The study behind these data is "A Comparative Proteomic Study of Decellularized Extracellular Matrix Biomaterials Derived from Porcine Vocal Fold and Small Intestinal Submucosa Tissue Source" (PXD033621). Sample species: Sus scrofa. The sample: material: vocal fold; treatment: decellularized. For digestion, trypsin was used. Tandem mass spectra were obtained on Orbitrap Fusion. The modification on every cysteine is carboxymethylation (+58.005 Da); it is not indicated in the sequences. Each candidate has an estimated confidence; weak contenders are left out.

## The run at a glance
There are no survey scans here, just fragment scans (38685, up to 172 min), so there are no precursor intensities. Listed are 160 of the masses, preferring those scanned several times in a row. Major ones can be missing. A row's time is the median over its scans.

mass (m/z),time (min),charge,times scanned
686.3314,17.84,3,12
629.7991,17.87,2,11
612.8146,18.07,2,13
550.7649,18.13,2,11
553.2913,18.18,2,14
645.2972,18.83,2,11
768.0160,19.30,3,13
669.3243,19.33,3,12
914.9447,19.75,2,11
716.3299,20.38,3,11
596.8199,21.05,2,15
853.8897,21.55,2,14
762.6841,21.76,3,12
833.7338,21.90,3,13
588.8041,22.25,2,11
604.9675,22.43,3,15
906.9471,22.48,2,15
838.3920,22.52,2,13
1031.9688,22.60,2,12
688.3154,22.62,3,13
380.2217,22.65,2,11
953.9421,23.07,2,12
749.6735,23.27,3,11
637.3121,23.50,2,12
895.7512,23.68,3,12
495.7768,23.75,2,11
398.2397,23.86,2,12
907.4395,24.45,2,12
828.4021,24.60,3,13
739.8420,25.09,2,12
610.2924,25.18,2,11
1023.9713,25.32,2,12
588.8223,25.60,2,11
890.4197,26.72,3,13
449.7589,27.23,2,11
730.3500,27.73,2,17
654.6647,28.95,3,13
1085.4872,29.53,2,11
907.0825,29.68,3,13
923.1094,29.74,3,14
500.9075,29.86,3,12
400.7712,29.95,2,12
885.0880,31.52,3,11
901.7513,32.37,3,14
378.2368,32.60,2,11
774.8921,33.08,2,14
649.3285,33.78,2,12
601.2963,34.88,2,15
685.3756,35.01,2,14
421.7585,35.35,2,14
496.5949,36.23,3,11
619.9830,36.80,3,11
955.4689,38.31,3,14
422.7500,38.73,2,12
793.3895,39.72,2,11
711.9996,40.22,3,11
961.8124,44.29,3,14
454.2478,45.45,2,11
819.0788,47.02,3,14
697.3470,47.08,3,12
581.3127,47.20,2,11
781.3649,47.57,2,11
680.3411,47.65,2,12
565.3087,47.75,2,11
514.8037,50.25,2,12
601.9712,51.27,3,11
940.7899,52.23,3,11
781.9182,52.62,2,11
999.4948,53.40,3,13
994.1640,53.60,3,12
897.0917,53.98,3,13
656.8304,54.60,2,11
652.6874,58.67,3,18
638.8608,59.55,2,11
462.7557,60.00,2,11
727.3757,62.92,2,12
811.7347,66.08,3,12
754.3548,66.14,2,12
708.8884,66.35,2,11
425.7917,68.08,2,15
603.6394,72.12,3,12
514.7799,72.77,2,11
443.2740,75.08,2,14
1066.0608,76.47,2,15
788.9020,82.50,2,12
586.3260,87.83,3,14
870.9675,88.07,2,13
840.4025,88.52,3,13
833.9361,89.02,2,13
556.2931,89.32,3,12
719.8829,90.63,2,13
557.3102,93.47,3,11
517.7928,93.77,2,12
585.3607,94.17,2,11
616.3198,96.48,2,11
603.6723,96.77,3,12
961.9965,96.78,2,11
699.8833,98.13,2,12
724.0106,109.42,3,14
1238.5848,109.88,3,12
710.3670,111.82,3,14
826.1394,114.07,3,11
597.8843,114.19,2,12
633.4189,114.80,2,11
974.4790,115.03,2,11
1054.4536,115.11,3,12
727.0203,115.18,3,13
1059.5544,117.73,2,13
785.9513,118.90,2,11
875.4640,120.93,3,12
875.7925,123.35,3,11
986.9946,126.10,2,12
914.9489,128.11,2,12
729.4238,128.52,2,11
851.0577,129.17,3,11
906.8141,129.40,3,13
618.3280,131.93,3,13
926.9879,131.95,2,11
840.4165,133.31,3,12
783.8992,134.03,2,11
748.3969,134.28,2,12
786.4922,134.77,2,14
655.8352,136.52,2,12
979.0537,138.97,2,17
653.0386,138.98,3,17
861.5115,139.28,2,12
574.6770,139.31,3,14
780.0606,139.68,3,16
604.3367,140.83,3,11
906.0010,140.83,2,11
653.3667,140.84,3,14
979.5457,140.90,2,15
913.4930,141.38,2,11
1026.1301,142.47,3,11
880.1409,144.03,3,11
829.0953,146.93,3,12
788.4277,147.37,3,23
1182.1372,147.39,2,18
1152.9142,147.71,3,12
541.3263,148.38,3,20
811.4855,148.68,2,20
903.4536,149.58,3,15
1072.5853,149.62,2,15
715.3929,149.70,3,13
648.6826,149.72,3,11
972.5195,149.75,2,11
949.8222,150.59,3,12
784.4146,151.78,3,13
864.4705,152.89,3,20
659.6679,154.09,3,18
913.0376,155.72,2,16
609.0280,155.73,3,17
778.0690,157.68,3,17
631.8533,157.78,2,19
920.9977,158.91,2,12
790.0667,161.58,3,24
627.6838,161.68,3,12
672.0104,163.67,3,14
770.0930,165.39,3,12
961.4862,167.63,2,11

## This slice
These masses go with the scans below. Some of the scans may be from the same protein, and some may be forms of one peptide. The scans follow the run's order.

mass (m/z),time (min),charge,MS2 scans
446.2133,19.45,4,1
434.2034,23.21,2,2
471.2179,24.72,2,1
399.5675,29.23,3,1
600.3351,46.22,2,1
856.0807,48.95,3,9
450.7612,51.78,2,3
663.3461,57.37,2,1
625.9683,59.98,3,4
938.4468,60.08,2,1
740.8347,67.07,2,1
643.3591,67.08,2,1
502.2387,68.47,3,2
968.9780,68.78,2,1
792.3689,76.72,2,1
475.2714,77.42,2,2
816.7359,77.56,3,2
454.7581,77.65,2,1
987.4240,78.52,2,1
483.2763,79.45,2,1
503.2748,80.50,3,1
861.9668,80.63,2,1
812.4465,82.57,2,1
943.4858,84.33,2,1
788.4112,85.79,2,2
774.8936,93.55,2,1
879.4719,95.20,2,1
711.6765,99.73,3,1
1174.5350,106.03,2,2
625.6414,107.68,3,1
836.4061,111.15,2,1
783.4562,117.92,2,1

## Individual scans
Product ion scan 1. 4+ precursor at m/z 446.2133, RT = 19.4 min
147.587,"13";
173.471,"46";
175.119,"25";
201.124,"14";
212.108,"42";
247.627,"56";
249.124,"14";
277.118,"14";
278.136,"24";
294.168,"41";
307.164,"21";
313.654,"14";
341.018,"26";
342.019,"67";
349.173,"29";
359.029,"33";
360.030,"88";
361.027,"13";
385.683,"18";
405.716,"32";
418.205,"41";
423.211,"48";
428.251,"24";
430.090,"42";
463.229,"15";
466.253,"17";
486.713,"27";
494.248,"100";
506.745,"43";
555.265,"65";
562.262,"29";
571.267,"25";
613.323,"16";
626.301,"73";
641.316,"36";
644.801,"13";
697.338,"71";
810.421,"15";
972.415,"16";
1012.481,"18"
Annotated peaks:
175.119	y1 +R
418.205	y3 +QD
555.265	y4 +H
278.136	y4++
626.301	y5 +A
313.654	y5++
697.338	y6 +A
349.173	y6++
810.421	y7 +L
405.716	y7++
463.229	y8++ +D
1012.481	y9 +S
506.745	y9++
571.267	y10++ +E
644.801	y11++ +F
294.168	b2 +RH
147.587	b2++
423.211	b3 +E
212.108	b3++
494.248	b4 +A
247.627	b4++
641.316	b5 +F
385.683	b6++ +E
972.415	b8 +SD
486.713	b8++
562.262	y10-H2O++
466.253	a4
613.323	a5
249.124	int(FE-CO)
277.118	int(FE)
Ranking: {"RHEAFESDLAAHQDR": 0.99}
Source protein: Alpha-actinin-3 (A0A4X1TK61)

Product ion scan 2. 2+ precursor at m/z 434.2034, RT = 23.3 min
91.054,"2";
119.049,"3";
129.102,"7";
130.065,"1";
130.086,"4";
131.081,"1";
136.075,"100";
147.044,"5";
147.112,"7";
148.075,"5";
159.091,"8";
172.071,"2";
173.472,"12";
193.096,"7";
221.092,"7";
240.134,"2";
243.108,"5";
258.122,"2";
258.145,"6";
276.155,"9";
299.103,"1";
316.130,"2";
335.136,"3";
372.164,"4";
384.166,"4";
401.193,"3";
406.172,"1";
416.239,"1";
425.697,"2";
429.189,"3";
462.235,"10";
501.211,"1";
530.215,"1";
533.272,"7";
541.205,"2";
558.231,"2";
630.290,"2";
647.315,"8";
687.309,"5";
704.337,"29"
Annotated peaks:
147.112	y1 +K
276.155	y2 +E
462.235	y3 +W
533.272	y4 +A
647.315	y5 +N
704.337	y6 +G
221.092	b2 +YG
335.136	b3 +N
406.172	b4 +A
129.102	y1-H2O
130.086	y1-NH3
258.145	y2-H2O
630.290	y5-NH3
687.309	y6-NH3
193.096	a2
172.071	int(GN)
243.108	int(GNA)
258.122	int(AW)
316.130	int(WE)
372.164	int(NAW)
429.189	int(GNAW)
501.211	int(NAWE)
136.075	immonium Y
159.091	immonium W
Ranking: {"YGNAWEK": 0.99}
Source protein: Alpha-1,4 glucan phosphorylase (A0A8D0SYG6)

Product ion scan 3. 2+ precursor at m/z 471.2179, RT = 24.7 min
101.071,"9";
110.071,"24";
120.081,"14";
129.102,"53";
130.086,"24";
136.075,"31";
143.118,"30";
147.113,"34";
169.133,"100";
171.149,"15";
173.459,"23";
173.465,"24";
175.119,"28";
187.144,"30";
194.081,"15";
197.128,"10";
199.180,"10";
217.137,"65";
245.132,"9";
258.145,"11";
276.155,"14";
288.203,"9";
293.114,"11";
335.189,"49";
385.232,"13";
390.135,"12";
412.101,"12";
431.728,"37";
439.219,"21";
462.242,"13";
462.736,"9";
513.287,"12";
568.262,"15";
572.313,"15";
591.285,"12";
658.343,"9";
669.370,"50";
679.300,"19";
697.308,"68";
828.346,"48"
Annotated peaks:
147.113	y1 +K
276.155	y2 +E
439.219	y3 +Y
568.262	y4 +E
697.308	y5 +E
828.346	y6 +M
245.132	b2 +LM
129.102	y1-H2O
130.086	y1-NH3
258.145	y2-H2O
679.300	y5-H2O
217.137	a2
390.135	int(MEE)
136.075	immonium Y
Ranking: {"LMEEYEK": 0.99}
Source protein: Alpha-actinin-3 (A0A4X1TK61)

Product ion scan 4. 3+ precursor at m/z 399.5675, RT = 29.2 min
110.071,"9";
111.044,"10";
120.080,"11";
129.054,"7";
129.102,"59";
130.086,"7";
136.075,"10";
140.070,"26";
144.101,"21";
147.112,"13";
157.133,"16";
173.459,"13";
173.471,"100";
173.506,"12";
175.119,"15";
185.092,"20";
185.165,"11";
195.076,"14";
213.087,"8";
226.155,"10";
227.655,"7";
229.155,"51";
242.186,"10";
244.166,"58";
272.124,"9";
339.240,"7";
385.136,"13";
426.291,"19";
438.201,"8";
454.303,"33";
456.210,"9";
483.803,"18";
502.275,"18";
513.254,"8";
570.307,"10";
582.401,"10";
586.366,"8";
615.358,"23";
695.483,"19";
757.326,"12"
Annotated peaks:
147.112	y1 +K
244.166	y2 +P
454.303	y4 +PL
227.655	y4++
582.401	y5 +K
695.483	y6 +L
426.291	y8++ +GV
483.803	y9++ +D
129.102	y1-H2O
130.086	y1-NH3
226.155	y2-H2O
339.240	y3-H2O
213.087	b2-H2O
385.136	b4-H2O
272.124	int(DGV)
Ranking: {"ETDGVLKPLPK": 0.99}
Source protein: Alanine--tRNA ligase (AARS, A0A4X1ST55)

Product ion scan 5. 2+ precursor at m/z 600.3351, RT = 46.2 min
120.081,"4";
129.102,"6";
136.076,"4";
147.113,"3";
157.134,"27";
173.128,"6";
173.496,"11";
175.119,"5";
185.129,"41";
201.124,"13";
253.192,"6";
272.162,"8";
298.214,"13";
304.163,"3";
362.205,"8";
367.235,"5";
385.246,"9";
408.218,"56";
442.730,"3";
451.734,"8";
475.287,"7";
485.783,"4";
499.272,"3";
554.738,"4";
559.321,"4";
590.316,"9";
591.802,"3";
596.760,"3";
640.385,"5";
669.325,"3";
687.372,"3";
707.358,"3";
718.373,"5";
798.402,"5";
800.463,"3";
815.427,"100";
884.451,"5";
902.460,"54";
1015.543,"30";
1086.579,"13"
Annotated peaks:
147.113	y1 +K
362.205	y3 +NT
475.287	y4 +I
590.316	y5 +D
718.373	y6 +Q
815.427	y7 +P
408.218	y7++
902.460	y8 +S
451.734	y8++
1015.543	y9 +L
1086.579	y10 +A
185.129	b2 +IA
298.214	b3 +L
385.246	b4 +S
129.102	y1-H2O
798.402	y7-NH3
884.451	y8-H2O
442.730	y8-H2O++
499.272	y9-H2O++
367.235	b4-H2O
157.134	a2
173.128	int(LS-CO)
201.124	int(LS)
272.162	int(ALS)
669.325	int(PQDINT)
Ranking: {"IALSPQDINTK": 0.99}
Source protein: Alpha-actinin-3 (A0A4X1TK61)

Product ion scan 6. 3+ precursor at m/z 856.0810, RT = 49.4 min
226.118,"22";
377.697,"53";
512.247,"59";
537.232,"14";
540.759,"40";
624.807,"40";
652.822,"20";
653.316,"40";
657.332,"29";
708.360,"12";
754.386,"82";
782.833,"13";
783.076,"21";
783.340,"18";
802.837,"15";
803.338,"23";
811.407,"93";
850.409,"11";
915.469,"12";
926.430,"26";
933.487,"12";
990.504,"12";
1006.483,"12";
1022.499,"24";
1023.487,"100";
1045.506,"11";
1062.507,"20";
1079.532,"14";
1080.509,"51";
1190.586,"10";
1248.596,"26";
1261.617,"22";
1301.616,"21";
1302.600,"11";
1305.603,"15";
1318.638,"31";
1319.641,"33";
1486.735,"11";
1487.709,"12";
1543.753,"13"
Annotated peaks: none made
Ranking: no peptide assigned

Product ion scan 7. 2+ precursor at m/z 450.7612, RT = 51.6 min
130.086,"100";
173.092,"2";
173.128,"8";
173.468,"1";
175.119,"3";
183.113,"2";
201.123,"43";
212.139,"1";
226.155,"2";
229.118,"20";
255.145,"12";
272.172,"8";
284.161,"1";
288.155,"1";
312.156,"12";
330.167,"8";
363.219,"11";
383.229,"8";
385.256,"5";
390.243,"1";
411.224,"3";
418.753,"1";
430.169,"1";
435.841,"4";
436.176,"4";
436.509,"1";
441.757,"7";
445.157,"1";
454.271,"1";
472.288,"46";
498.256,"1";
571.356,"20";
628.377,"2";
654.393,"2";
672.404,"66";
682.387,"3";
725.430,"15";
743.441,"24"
Annotated peaks:
175.119	y1 +R
385.256	y3 +PI
472.288	y4 +S
201.123	b2 +LS
454.271	y4-H2O
682.387	y6-H2O
183.113	b2-H2O
411.224	b4-H2O
498.256	b5-H2O
173.128	a2
288.155	a3
441.757	precursor-H2O++
Ranking: {"LSDISPIR": 0.55}
Source protein: plus-end-directed kinesin ATPase (KIF1B, A0A8D1U0W4), if the peptide is right

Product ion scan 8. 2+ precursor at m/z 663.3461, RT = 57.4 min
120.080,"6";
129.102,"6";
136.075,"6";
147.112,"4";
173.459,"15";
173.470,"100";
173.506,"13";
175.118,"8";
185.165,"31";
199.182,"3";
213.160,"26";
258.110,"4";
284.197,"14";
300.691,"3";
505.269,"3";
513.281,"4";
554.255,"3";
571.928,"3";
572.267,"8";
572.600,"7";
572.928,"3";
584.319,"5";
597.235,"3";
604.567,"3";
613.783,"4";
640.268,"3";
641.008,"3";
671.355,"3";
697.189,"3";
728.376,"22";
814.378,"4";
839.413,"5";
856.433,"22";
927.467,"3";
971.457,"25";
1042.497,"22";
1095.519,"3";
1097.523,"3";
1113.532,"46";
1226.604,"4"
Annotated peaks:
175.118	y1 +R
584.319	y4 +YFV
671.355	y5 +S
728.376	y6 +G
856.433	y7 +Q
971.457	y8 +D
1042.497	y9 +A
1113.532	y10 +A
1226.604	y11 +L
213.160	b2 +VL
284.197	b3 +A
839.413	y7-NH3
1095.519	y10-H2O
185.165	a2
258.110	int(AAD)
120.080	immonium F
136.075	immonium Y
Ranking: {"VLAADQGSYFVR": 0.99}
Source protein: Perilipin-4 (A0A8D1HU09)

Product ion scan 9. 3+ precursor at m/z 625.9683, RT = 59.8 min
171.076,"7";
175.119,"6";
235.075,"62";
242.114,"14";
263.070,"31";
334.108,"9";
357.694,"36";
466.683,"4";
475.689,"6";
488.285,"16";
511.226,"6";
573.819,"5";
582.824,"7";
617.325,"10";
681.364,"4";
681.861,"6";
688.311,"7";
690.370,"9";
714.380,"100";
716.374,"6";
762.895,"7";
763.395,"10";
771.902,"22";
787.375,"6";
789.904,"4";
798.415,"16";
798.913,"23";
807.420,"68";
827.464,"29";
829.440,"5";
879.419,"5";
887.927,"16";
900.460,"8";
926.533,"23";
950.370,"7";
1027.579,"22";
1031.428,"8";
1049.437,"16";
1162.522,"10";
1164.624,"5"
Annotated peaks:
175.119	y1 +R
488.285	y4 +ALE
617.325	y5 +E
714.380	y6 +P
357.694	y6++
827.464	y7 +L
926.533	y8 +V
1027.579	y9 +T
582.824	y10++ +H
690.370	y12++ +TN
771.902	y13++ +Y
807.420	y14++ +A
887.927	y15++ +C
263.070	b2 +TC
334.108	b3 +A
950.370	b8
475.689	b8++
1049.437	b9 +V
1162.522	b10 +L
573.819	y10-H2O++
681.364	y12-H2O++
681.861	y12-NH3++
762.895	y13-H2O++
798.415	y14-H2O++
798.913	y14-NH3++
879.419	y15-NH3++
466.683	b8-H2O++
1031.428	b9-H2O
235.075	a2
763.395	y13-H2O++ isotope
Ranking: {"TCAYTNHTVLPEALER": 0.99}
Source protein: Alpha-1,4 glucan phosphorylase (A0A8D0SYG6)

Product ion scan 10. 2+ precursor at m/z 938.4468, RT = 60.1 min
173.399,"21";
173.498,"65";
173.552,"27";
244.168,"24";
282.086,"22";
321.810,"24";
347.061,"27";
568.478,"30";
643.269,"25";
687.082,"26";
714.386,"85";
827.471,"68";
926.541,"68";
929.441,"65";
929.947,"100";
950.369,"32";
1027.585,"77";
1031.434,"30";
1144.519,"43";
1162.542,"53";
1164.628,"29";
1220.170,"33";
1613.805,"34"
The same neutral mass as scan 9, at another charge and at about the same time. Recurring here: scan 9's b8, b10, y6, y7, y8 and y9.
Annotated peaks:
714.386	y6
827.471	y7 +L
926.541	y8 +V
1027.585	y9 +T
1164.628	y10 +H
1613.805	y14
950.369	b8
1162.542	b10 +VL
1031.434	b9-H2O
1144.519	b10-H2O
929.441	precursor-H2O++
929.947	precursor-NH3++
Ranking: {"TCAYTNHTVLPEALER": 0.90}
Source protein: Alpha-1,4 glucan phosphorylase (A0A8D0SYG6)

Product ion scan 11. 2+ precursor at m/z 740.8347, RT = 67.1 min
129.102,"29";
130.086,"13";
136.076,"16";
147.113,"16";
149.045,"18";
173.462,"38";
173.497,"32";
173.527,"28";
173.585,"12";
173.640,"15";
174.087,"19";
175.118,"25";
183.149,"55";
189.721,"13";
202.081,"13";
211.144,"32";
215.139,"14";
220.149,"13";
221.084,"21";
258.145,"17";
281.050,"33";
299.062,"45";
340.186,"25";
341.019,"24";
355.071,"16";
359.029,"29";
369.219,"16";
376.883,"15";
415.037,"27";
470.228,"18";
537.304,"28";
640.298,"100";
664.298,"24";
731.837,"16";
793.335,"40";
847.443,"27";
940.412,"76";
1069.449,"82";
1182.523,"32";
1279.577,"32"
Annotated peaks:
147.113	y1 +K
664.298	y5
793.335	y6 +E
940.412	y7 +F
1069.449	y8 +E
1182.523	y9 +I
1279.577	y10 +P
640.298	y10++
202.081	b2 +NS
129.102	y1-H2O
130.086	y1-NH3
258.145	y2-H2O
174.087	a2
731.837	precursor-H2O++
183.149	int(PI-CO)
211.144	int(PI)
340.186	int(PIE)
Ranking: {"NSPIEFECINEK": 0.99}
Source protein: Copine-3 (WWP1, A0A8D1GC38)

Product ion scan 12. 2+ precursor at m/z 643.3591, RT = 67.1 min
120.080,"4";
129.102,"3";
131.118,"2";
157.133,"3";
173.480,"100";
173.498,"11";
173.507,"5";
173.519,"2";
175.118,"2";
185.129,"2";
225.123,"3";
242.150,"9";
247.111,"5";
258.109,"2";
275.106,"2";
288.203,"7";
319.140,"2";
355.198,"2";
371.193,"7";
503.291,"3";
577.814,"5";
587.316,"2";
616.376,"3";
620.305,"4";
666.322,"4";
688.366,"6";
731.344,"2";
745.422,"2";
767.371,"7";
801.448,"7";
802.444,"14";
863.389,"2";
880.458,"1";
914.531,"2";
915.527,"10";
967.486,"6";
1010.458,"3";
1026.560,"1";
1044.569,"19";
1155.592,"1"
Annotated peaks:
175.118	y1 +R
288.203	y2 +L
503.291	y4 +TN
616.376	y5 +I
745.422	y6 +E
802.444	y7 +G
915.527	y8 +L
1044.569	y9 +E
242.150	b2 +IQ
371.193	b3 +E
1026.560	y9-H2O
1155.592	y10-NH3
577.814	y10-H2O++
225.123	b2-NH3
Ranking: {"IQELGEITNLR": 0.99}
Source protein: Laminin subunit beta-3 (A0A4X1THV0)

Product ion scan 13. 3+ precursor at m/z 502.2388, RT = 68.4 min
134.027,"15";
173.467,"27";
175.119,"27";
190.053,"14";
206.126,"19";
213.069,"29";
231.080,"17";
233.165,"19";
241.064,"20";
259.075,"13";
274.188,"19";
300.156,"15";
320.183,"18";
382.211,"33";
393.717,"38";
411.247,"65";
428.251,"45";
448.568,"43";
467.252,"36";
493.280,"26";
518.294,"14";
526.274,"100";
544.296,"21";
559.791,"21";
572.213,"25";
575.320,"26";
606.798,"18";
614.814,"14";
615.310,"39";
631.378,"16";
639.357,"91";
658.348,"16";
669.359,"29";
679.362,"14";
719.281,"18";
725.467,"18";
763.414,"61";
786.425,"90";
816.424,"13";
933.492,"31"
Annotated peaks:
175.119	y1 +R
274.188	y2 +V
411.247	y3 +H
206.126	y3++
526.274	y4 +D
639.357	y5 +L
320.183	y5++
786.425	y6 +F
393.717	y6++
933.492	y7 +F
467.252	y7++
559.791	y9++ +NA
448.568	y11+++ +PQ
259.075	b2 +CP
572.213	b5 +QNA
719.281	b6 +F
614.814	y10-H2O++
615.310	y10-NH3++
241.064	b2-H2O
134.027	a1
231.080	a2
Ranking: {"CPQNAFFLDHVR": 0.99}
Source protein: Unconventional myosin-Ic (MYO1C, A0A8D0UZV8)
Likely co-fragmented peptide: ADAKPSVFIFPPSK (3+, m/z 501.95): y4 428.251, y5 575.320, b7 669.359, b8 816.424

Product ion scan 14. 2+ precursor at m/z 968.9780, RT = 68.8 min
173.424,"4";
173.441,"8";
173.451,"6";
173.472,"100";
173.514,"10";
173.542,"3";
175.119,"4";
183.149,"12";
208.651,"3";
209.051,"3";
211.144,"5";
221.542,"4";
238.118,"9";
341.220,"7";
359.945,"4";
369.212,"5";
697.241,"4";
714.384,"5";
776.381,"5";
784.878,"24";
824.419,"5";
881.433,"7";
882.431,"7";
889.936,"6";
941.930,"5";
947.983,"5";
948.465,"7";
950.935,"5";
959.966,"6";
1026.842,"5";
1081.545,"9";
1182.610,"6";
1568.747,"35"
Annotated peaks:
824.419	y8
881.433	y9 +G
1081.545	y11 +SL
1182.610	y12 +T
1568.747	y16
784.878	y16++
889.936	y18++ +PI
369.212	b4
238.118	b3-H2O
341.220	a4
959.966	precursor-H2O++
882.431	y9 isotope
Ranking: {"GTPIPDSSTSLGSGEFTGVK": 0.90}
Source protein: Epidermal growth factor receptor substrate 15-like 1 (EPS15L1, A0A8D2BXA4)

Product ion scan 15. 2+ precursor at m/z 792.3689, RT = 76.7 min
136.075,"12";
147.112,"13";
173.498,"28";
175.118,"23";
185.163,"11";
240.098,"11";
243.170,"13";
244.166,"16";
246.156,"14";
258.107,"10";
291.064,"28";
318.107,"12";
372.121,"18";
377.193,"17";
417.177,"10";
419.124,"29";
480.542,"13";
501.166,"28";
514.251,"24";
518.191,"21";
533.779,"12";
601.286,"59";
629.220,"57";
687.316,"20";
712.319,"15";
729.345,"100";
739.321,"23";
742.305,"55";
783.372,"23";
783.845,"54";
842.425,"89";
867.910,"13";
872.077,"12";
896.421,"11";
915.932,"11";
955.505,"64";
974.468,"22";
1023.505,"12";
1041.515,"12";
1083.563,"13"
Annotated peaks:
175.118	y1 +R
246.156	y2 +A
377.193	y3 +M
514.251	y4 +H
601.286	y5 +S
729.345	y6 +Q
842.425	y7 +I
955.505	y8 +L
1083.563	y9 +Q
687.316	y11++ +CE
372.121	b3 +[Gln->pyro-Glu]-QVC
501.166	b4 +E
629.220	b5 +Q
742.305	b6 +L
712.319	y6-NH3
533.779	y9-NH3++
783.372	precursor-H2O++
783.845	precursor-NH3++
240.098	int(EQ-H2O)
258.107	int(EQ)
291.064	int(CE)
419.124	int(CEQ)
518.191	int(VCEQ)
Ranking: {"[Gln->pyro-Glu]-QVCEQLIQSHMAR": 0.99}
Source protein: Collagen alpha-1(XIV) chain (A0A480NIR7)

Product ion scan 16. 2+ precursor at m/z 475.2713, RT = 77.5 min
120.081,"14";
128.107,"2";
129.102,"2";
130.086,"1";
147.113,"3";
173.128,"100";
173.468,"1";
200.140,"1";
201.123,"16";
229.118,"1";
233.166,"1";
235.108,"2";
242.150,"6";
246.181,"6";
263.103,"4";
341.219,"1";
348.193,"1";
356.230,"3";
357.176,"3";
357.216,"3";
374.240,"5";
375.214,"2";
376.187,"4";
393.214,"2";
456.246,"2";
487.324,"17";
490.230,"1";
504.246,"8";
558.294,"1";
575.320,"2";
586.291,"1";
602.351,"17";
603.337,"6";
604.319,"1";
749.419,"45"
Annotated peaks:
147.113	y1 +K
246.181	y2 +V
374.240	y3 +Q
487.324	y4 +I
602.351	y5 +D
749.419	y6 +F
375.214	y6++
201.123	b2 +SL
348.193	b3 +F
129.102	y1-H2O
130.086	y1-NH3
356.230	y3-H2O
357.216	y3-NH3
558.294	b5-H2O
173.128	a2
229.118	int(DI)
235.108	int(FD-CO)
242.150	int(IQ)
263.103	int(FD)
341.219	int(IQV)
357.176	int(DIQ)
376.187	int(LFD)
456.246	int(DIQV)
504.246	int(FDIQ)
120.081	immonium F
Ranking: {"SLFDIQVK": 0.99}
Source protein: Alpha-1,4 glucan phosphorylase (A0A8D0SYG6)

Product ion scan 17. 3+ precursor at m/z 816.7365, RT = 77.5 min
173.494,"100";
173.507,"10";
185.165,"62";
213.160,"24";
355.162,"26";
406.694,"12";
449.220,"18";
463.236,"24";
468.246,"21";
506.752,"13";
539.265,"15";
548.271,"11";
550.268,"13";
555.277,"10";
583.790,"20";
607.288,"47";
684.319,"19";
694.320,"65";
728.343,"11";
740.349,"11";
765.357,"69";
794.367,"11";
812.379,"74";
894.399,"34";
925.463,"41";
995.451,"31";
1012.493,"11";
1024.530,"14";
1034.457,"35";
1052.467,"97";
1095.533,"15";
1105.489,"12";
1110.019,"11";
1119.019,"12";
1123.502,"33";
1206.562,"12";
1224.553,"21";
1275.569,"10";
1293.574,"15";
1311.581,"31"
Annotated peaks:
449.220	y4
550.268	y5 +T
607.288	y6 +G
694.320	y7 +S
765.357	y8 +A
894.399	y9 +E
995.451	y10 +T
1052.467	y11 +G
1123.502	y12 +A
1224.553	y13 +T
1311.581	y14 +S
213.160	b2 +VI
1024.530	b10
1034.457	y11-H2O
1105.489	y12-H2O
1293.574	y14-H2O
1110.019	y23-NH3++
185.165	a2
355.162	int(PAAD)
468.246	int(PAADL)
555.277	int(PAADLS)
Ranking: {"VIPAADLSEQISTAGTEASGTGNMK": 0.99}
Source protein: Alpha-1,4 glucan phosphorylase (A0A8D0SYG6)

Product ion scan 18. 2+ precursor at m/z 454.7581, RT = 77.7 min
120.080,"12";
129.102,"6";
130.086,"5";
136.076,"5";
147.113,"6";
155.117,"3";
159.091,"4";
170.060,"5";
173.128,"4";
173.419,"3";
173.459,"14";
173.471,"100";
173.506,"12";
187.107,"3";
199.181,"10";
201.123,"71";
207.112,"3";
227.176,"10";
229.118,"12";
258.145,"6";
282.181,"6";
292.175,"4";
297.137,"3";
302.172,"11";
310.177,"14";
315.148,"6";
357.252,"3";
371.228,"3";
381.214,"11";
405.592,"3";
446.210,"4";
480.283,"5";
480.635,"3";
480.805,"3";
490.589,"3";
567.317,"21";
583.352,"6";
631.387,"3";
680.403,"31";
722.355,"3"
Annotated peaks:
147.113	y1 +K
583.352	y5
292.175	y5++
680.403	y6 +P
229.118	b2 +LD
129.102	y1-H2O
130.086	y1-NH3
258.145	y2-H2O
201.123	a2
Ranking: {"LDPPLPEK": 0.35}
Source protein: DNA repair protein XRCC4 (VCAN, A0A8D1NMS1), if the peptide is right

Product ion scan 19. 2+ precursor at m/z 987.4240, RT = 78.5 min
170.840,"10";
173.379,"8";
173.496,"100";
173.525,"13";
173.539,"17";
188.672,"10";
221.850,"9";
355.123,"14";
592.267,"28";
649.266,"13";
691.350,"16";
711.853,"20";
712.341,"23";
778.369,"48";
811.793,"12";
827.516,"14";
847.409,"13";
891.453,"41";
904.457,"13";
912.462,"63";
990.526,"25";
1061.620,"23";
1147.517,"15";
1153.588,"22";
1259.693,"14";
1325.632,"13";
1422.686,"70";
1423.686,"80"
Annotated peaks:
592.267	y5
778.369	y7 +SV
891.453	y8 +L
990.526	y9 +V
1153.588	y10 +Y
1325.632	y12 +GD
1422.686	y13 +P
711.853	y13++
1423.686	y13 isotope
Ranking: {"DSSTCPGDYVLSVSENSR": 0.90}
Source protein: Crk-like protein (CRKL, A0A8D0TEI8)

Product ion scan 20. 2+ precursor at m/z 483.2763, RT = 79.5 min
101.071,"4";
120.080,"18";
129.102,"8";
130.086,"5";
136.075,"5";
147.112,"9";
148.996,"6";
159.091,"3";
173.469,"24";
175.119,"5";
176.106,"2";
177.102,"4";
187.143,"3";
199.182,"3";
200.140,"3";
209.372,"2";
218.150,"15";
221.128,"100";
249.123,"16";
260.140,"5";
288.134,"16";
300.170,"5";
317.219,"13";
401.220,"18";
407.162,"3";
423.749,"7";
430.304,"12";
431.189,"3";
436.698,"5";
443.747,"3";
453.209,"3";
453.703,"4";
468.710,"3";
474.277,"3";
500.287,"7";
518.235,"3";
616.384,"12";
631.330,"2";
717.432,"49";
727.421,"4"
Annotated peaks:
147.112	y1 +K
218.150	y2 +A
317.219	y3 +V
430.304	y4 +L
616.384	y5 +W
717.432	y6 +T
249.123	b2 +TF
129.102	y1-H2O
130.086	y1-NH3
200.140	y2-H2O
423.749	y7-H2O++
518.235	b4-H2O
631.330	b5-H2O
221.128	a2
474.277	precursor-H2O++
260.140	int(TW-CO)
288.134	int(TW)
300.170	int(WL)
401.220	int(TWL)
500.287	int(TWLV)
120.080	immonium F
159.091	immonium W
Ranking: {"TFTWLVAK": 0.99}
Source protein: Unconventional myosin-Ic (MYO1C, A0A8D0UZV8)

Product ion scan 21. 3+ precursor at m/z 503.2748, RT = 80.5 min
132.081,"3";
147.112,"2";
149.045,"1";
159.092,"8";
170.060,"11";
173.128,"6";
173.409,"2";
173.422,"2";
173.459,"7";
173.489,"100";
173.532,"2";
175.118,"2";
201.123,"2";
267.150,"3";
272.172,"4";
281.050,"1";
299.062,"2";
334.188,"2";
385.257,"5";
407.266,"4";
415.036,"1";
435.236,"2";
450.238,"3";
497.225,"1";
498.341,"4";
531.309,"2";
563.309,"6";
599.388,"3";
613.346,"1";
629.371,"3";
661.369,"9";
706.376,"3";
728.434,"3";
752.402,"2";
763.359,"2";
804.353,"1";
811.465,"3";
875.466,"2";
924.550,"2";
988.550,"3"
Annotated peaks:
175.118	y1 +R
272.172	y2 +P
385.257	y3 +L
498.341	y4 +L
599.388	y5 +T
728.434	y6 +E
875.466	y7 +M[Oxidation]
988.550	y8 +L
563.309	y9++ +H
661.369	y11++ +PV
811.465	y7-CH4SO
924.550	y8-CH4SO
531.309	y9-CH4SO++
629.371	y11-CH4SO++
334.188	int(PVH)
159.092	immonium W
Ranking: {"WPVHLM[Oxidation]ETLLPR": 0.99}
Source protein: Alpha-1,4 glucan phosphorylase (A0A8D0SYG6)

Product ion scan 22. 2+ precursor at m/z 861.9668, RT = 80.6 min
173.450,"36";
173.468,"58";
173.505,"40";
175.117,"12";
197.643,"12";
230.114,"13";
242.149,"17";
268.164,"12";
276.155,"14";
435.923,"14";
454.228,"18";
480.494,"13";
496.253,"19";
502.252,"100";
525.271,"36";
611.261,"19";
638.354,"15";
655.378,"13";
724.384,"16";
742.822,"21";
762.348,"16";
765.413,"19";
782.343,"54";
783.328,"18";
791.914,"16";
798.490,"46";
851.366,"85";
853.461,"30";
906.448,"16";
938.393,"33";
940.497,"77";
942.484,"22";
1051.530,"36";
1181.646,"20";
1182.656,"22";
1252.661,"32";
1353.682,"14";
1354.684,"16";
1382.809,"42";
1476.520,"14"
Annotated peaks:
276.155	y2 +EK
502.252	y4 +PE
940.497	y8
1181.646	y10 +LQ
1252.661	y11 +A
230.114	b2 +QT
655.378	b6
1051.530	y9-NH3
454.228	b4-NH3
525.271	b5-NH3
638.354	b6-NH3
853.461	precursor-NH3++
1182.656	y10 isotope
Ranking: {"QTLQALQPDLLPEEK": 0.99}
Source protein: Laminin subunit beta-3 (A0A4X1THV0)

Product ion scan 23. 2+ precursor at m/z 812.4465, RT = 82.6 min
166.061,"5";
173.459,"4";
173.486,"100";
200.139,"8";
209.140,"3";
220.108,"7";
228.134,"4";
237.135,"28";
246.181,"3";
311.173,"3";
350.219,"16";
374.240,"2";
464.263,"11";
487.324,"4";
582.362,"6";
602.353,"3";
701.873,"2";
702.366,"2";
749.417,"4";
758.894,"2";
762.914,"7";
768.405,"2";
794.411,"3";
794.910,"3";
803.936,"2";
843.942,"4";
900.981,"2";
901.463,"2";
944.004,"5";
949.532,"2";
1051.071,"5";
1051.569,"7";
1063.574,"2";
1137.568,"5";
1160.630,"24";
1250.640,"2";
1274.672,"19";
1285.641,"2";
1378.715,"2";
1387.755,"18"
Relative to scan 16, the neutral mass is about 674.35 Da heavier. Shared peaks include that scan's y2, y3, y4, y5 and y6.
Annotated peaks:
246.181	y2 +VK
374.240	y3 +Q
487.324	y4 +I
602.353	y5 +D
749.417	y6 +F
949.532	y8 +SL
1063.574	y9 +N
1160.630	y10 +P
1274.672	y11 +N
1387.755	y12 +I
762.914	y13++ +H
237.135	b2 +VH
350.219	b3 +I
464.263	b4 +N
1137.568	b10
1250.640	b11 +I
1378.715	b12 +Q
209.140	a2
803.936	precursor-NH3++
200.139	int(IN-CO)
228.134	int(IN)
Ranking: {"VHINPNSLFDIQVK": 0.99}
Source protein: Alpha-1,4 glucan phosphorylase (A0A8D0SYG6)

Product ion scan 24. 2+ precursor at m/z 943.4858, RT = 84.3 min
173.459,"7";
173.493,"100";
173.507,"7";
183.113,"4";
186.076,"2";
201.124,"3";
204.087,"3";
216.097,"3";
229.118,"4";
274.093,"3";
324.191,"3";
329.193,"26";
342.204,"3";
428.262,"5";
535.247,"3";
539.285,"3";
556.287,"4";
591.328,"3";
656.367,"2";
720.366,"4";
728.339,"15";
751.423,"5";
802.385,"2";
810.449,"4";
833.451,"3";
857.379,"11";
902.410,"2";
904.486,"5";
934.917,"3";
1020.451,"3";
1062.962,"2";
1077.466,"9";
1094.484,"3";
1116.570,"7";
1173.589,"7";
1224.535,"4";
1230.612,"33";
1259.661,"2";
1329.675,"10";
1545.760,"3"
Annotated peaks:
329.193	y3 +PGR
428.262	y4 +V
591.328	y5 +Y
720.366	y6 +E
833.451	y7 +L
904.486	y8 +A
1116.570	y10 +PD
1173.589	y11 +G
1230.612	y12 +G
1329.675	y13 +V
229.118	b2 +EV
342.204	b3 +L
656.367	b6 +SQV
324.191	b3-H2O
539.285	b5-H2O
201.124	a2
Ranking: {"EVLSQVGGPDALEYVPGR": 0.99}
Source protein: Isoleucine--tRNA ligase, mitochondrial (A0A8D1VQX1)

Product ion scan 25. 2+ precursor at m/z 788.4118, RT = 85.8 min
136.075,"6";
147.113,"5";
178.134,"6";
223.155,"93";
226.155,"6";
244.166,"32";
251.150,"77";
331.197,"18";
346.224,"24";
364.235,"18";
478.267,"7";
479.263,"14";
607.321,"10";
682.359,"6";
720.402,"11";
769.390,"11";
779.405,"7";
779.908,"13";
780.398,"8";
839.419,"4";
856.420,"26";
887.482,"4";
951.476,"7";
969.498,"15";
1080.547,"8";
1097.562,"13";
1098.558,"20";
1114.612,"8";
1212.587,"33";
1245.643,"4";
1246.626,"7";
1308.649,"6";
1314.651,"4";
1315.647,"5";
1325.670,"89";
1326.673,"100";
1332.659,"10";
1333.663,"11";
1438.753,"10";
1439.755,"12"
Annotated peaks:
147.113	y1 +K
244.166	y2 +P
331.197	y3 +S
478.267	y4 +F
682.359	y6 +GF
769.390	y7 +S
856.420	y8 +S
969.498	y9 +L
1097.562	y10 +Q
1212.587	y11 +D
1325.670	y12 +I
1438.753	y13 +I
251.150	b2 +HI
364.235	b3 +I
479.263	b4 +D
607.321	b5 +Q
720.402	b6 +L
1098.558	b10
1245.643	b11 +F
1332.659	b12 +S
226.155	y2-H2O
1308.649	y12-NH3
346.224	b3-H2O
1080.547	b10-H2O
1314.651	b12-H2O
1315.647	b12-NH3
223.155	a2
779.405	precursor-H2O++
779.908	precursor-NH3++
1326.673	y12 isotope
1333.663	b12 isotope
1439.755	y13 isotope
Ranking: {"HIIDQLSSGFFSPK": 0.99}
Source protein: Alpha-1,4 glucan phosphorylase (A0A8D0SYG6)

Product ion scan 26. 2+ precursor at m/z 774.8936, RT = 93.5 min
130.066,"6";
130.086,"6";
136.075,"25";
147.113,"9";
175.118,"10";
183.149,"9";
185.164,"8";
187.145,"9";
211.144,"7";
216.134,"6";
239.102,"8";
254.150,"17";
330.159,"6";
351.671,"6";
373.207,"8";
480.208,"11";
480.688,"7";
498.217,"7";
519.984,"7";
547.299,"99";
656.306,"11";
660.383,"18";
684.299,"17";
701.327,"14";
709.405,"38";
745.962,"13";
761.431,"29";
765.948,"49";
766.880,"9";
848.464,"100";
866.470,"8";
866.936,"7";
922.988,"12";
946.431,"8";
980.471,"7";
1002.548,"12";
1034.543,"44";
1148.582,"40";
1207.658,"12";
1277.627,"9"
Annotated peaks:
175.118	y1 +R
547.299	y5
660.383	y6 +L
761.431	y7 +T
848.464	y8 +S
1034.543	y9 +W
1148.582	y10 +N
1277.627	y11 +E
701.327	b6
254.150	b3-H2O
498.217	b5-NH3
684.299	b6-NH3
183.149	int(LP-CO)
211.144	int(LP)
Ranking: {"ASLENWSTLPGAFR": 0.99}
Source protein: Aldehyde dehydrogenase domain-containing protein (A0A4X1VYZ8)

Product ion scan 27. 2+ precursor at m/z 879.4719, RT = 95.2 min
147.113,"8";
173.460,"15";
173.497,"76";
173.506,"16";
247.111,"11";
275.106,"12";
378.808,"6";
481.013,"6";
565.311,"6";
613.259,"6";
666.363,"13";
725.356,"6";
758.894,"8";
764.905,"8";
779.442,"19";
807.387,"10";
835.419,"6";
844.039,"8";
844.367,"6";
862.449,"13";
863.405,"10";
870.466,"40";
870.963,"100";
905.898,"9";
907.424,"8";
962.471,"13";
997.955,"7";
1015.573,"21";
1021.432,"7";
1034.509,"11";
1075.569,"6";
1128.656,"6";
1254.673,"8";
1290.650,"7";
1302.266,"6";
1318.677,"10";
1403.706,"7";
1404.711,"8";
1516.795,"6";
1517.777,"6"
Annotated peaks:
565.311	y4
666.363	y5 +T
779.442	y6 +I
1015.573	y8 +HV
1128.656	y9 +L
1403.706	y11 +NC
1516.795	y12 +L
758.894	y12++
613.259	b5-NH3
863.405	b7-NH3
962.471	b8-NH3
1075.569	b9-NH3
870.466	precursor-H2O++
870.963	precursor-NH3++
247.111	int(CL-CO)
275.106	int(CL)
1404.711	y11 isotope
Ranking: {"QLLNCLHVITLYNR": 0.99}
Source protein: Alpha-1,4 glucan phosphorylase (A0A8D0SYG6)

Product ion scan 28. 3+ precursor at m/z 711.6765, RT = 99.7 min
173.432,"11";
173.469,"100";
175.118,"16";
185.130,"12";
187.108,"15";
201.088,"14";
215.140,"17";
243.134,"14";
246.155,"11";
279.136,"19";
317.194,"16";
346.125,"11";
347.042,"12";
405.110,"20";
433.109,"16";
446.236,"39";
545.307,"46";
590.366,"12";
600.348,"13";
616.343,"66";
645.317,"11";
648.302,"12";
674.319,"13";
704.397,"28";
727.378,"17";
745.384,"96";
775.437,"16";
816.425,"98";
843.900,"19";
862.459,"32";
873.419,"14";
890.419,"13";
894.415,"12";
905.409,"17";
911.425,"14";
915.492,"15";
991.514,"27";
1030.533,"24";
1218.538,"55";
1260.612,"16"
Annotated peaks:
175.118	y1 +R
246.155	y2 +A
317.194	y3 +A
446.236	y4 +E
545.307	y5 +V
616.343	y6 +A
745.384	y7 +E
816.425	y8 +A
915.492	y9 +V
1030.533	y10 +D
1260.612	y12 +TE
185.130	b2 +LA
674.319	b6
873.419	b8 +AQ
1218.538	b11 +TED
727.378	y7-H2O
201.088	int(AE)
346.125	int(TED)
Ranking: {"LASCLQAQTEDVAEAVEAAR": 0.99}
Source protein: Aldehyde dehydrogenase domain-containing protein (A0A4X1VYZ8)

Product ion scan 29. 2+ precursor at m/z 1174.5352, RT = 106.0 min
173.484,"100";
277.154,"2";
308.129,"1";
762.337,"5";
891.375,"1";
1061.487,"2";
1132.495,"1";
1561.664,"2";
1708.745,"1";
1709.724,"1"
Annotated peaks:
308.129	y2 +CK
762.337	y6
891.375	y7 +E
1061.487	y9 +GL
1561.664	y15
1708.745	y16 +F
277.154	b2 +LY
Ranking: {"LYVTYFGGDEAAGLEPDLECK": 0.90}
Source protein: Alanine--tRNA ligase (AARS, A0A4X1ST55)

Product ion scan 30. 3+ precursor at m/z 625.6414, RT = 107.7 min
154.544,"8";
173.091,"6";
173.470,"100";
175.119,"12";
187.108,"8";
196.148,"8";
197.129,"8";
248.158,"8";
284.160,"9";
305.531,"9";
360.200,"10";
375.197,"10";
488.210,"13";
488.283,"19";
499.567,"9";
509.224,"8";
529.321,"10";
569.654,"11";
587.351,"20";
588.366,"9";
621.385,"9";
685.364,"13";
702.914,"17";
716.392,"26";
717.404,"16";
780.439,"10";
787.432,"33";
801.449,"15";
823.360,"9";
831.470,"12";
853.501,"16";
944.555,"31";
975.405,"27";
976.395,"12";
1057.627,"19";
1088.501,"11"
Annotated peaks:
175.119	y1 +R
375.197	y3 +AE
488.283	y4 +I
587.351	y5 +V
716.392	y6 +E
787.432	y7 +A
975.405	b8
Ranking: {"WLVM[Oxidation]CNPGLAEVIAER": 0.90}
Source protein: Alpha-1,4 glucan phosphorylase (A0A8D0SYG6)

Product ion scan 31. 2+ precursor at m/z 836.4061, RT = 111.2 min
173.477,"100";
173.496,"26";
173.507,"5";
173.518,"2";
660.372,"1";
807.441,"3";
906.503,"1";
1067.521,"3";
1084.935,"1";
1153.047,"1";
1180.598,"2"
Annotated peaks:
660.372	y6
807.441	y7 +F
906.503	y8 +V
1067.521	y9 +C
1180.598	y10 +L
Ranking: {"TGEGFLCVFAINNTK": 0.90}
Source protein: small monomeric GTPase (KRAS, A0A8D0ZY25)

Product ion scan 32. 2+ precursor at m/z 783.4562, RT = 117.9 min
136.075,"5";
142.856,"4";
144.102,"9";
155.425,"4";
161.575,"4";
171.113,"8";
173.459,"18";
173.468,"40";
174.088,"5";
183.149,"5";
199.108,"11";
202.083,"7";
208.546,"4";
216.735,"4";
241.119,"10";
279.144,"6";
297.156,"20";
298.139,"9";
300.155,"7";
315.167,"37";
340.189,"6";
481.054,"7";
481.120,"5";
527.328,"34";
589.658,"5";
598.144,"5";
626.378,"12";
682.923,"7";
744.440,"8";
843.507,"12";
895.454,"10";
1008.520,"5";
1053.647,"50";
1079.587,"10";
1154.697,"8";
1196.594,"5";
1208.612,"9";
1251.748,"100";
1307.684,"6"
Annotated peaks:
744.440	y6
843.507	y7 +V
1053.647	y9 +PI
527.328	y9++
1154.697	y10 +T
1251.748	y11 +P
626.378	y11++
682.923	y12++ +L
202.083	b2 +NS
315.167	b3 +L
297.156	b3-H2O
298.139	b3-NH3
174.088	a2
171.113	int(PT-CO)
199.108	int(PT)
Ranking: {"NSLPTPIVNWLIAK": 0.90}
Source protein: Flavin-containing monooxygenase 1 (FMO1, P16549)

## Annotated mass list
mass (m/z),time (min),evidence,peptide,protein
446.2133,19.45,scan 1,RHEAFESDLAAHQDR,Alpha-actinin-3 (A0A4X1TK61)
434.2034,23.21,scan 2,YGNAWEK,"Alpha-1,4 glucan phosphorylase (A0A8D0SYG6)"
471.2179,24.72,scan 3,LMEEYEK,Alpha-actinin-3 (A0A4X1TK61)
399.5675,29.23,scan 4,ETDGVLKPLPK,AARS
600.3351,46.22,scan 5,IALSPQDINTK,Alpha-actinin-3 (A0A4X1TK61)
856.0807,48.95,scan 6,unknown,-
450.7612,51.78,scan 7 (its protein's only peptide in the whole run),LSDISPIR (uncertain),"KIF1B, if the peptide is right (rests on one peptide)"
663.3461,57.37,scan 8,VLAADQGSYFVR,Perilipin-4 (A0A8D1HU09)
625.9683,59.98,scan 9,TCAYTNHTVLPEALER,"Alpha-1,4 glucan phosphorylase (A0A8D0SYG6)"
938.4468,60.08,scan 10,TCAYTNHTVLPEALER,"Alpha-1,4 glucan phosphorylase (A0A8D0SYG6)"
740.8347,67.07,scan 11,NSPIEFECINEK,WWP1
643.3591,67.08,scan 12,IQELGEITNLR,Laminin subunit beta-3 (A0A4X1THV0)
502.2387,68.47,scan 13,CPQNAFFLDHVR,MYO1C
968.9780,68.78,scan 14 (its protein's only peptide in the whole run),GTPIPDSSTSLGSGEFTGVK,EPS15L1 (rests on one peptide)
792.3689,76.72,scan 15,[Gln->pyro-Glu]-QVCEQLIQSHMAR,Collagen alpha-1(XIV) chain (A0A480NIR7)
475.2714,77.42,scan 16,SLFDIQVK,"Alpha-1,4 glucan phosphorylase (A0A8D0SYG6)"
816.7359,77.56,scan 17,VIPAADLSEQISTAGTEASGTGNMK,"Alpha-1,4 glucan phosphorylase (A0A8D0SYG6)"
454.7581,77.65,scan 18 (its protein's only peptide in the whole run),LDPPLPEK (only a guess),"VCAN, if the peptide is right (rests on one peptide)"
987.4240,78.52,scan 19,DSSTCPGDYVLSVSENSR,CRKL
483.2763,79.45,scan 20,TFTWLVAK,MYO1C
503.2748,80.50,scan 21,WPVHLM[Oxidation]ETLLPR,"Alpha-1,4 glucan phosphorylase (A0A8D0SYG6)"
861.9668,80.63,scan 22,QTLQALQPDLLPEEK,Laminin subunit beta-3 (A0A4X1THV0)
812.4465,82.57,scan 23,VHINPNSLFDIQVK,"Alpha-1,4 glucan phosphorylase (A0A8D0SYG6)"
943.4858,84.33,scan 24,EVLSQVGGPDALEYVPGR,"Isoleucine--tRNA ligase, mitochondrial (A0A8D1VQX1)"
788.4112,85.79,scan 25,HIIDQLSSGFFSPK,"Alpha-1,4 glucan phosphorylase (A0A8D0SYG6)"
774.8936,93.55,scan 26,ASLENWSTLPGAFR,Aldehyde dehydrogenase domain-containing protein (A0A4X1VYZ8)
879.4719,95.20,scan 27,QLLNCLHVITLYNR,"Alpha-1,4 glucan phosphorylase (A0A8D0SYG6)"
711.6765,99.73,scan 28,LASCLQAQTEDVAEAVEAAR,Aldehyde dehydrogenase domain-containing protein (A0A4X1VYZ8)
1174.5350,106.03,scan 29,LYVTYFGGDEAAGLEPDLECK,AARS
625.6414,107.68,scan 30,WLVM[Oxidation]CNPGLAEVIAER,"Alpha-1,4 glucan phosphorylase (A0A8D0SYG6)"
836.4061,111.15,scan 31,TGEGFLCVFAINNTK,KRAS
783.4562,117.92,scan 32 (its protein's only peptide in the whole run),NSLPTPIVNWLIAK,FMO1 (rests on one peptide)

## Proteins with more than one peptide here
- Scans 1, 3 and 5: 3 peptides of Alpha-actinin-3 (A0A4X1TK61). These scans cover residues 290-296, 451-465 and 608-618 of its 902 residues.
- Scans 2, 9, 10, 16, 17, 21, 23, 25, 27 and 30: 9 peptides of Alpha-1,4 glucan phosphorylase (A0A8D0SYG6). These scans cover residues 192-198, 378-405, 498-513, 562-575, 583-596, 663-687 and 747-760 of its 848 residues.
- Scans 4 and 29: 2 peptides of Alanine--tRNA ligase (AARS, A0A4X1ST55). These scans cover residues 213-233 and 305-315 of its 1048 residues.
- Scans 12 and 22: 2 peptides of Laminin subunit beta-3 (A0A4X1THV0). These scans cover residues 208-218 and 661-675 of its 1173 residues.
- Scans 13 and 20: 2 peptides of Unconventional myosin-Ic (MYO1C, A0A8D0UZV8). These scans cover residues 389-396 and 802-813 of its 1067 residues.
- Scans 26 and 28: 2 peptides of Aldehyde dehydrogenase domain-containing protein (A0A4X1VYZ8). These scans cover residues 172-205 of its 906 residues.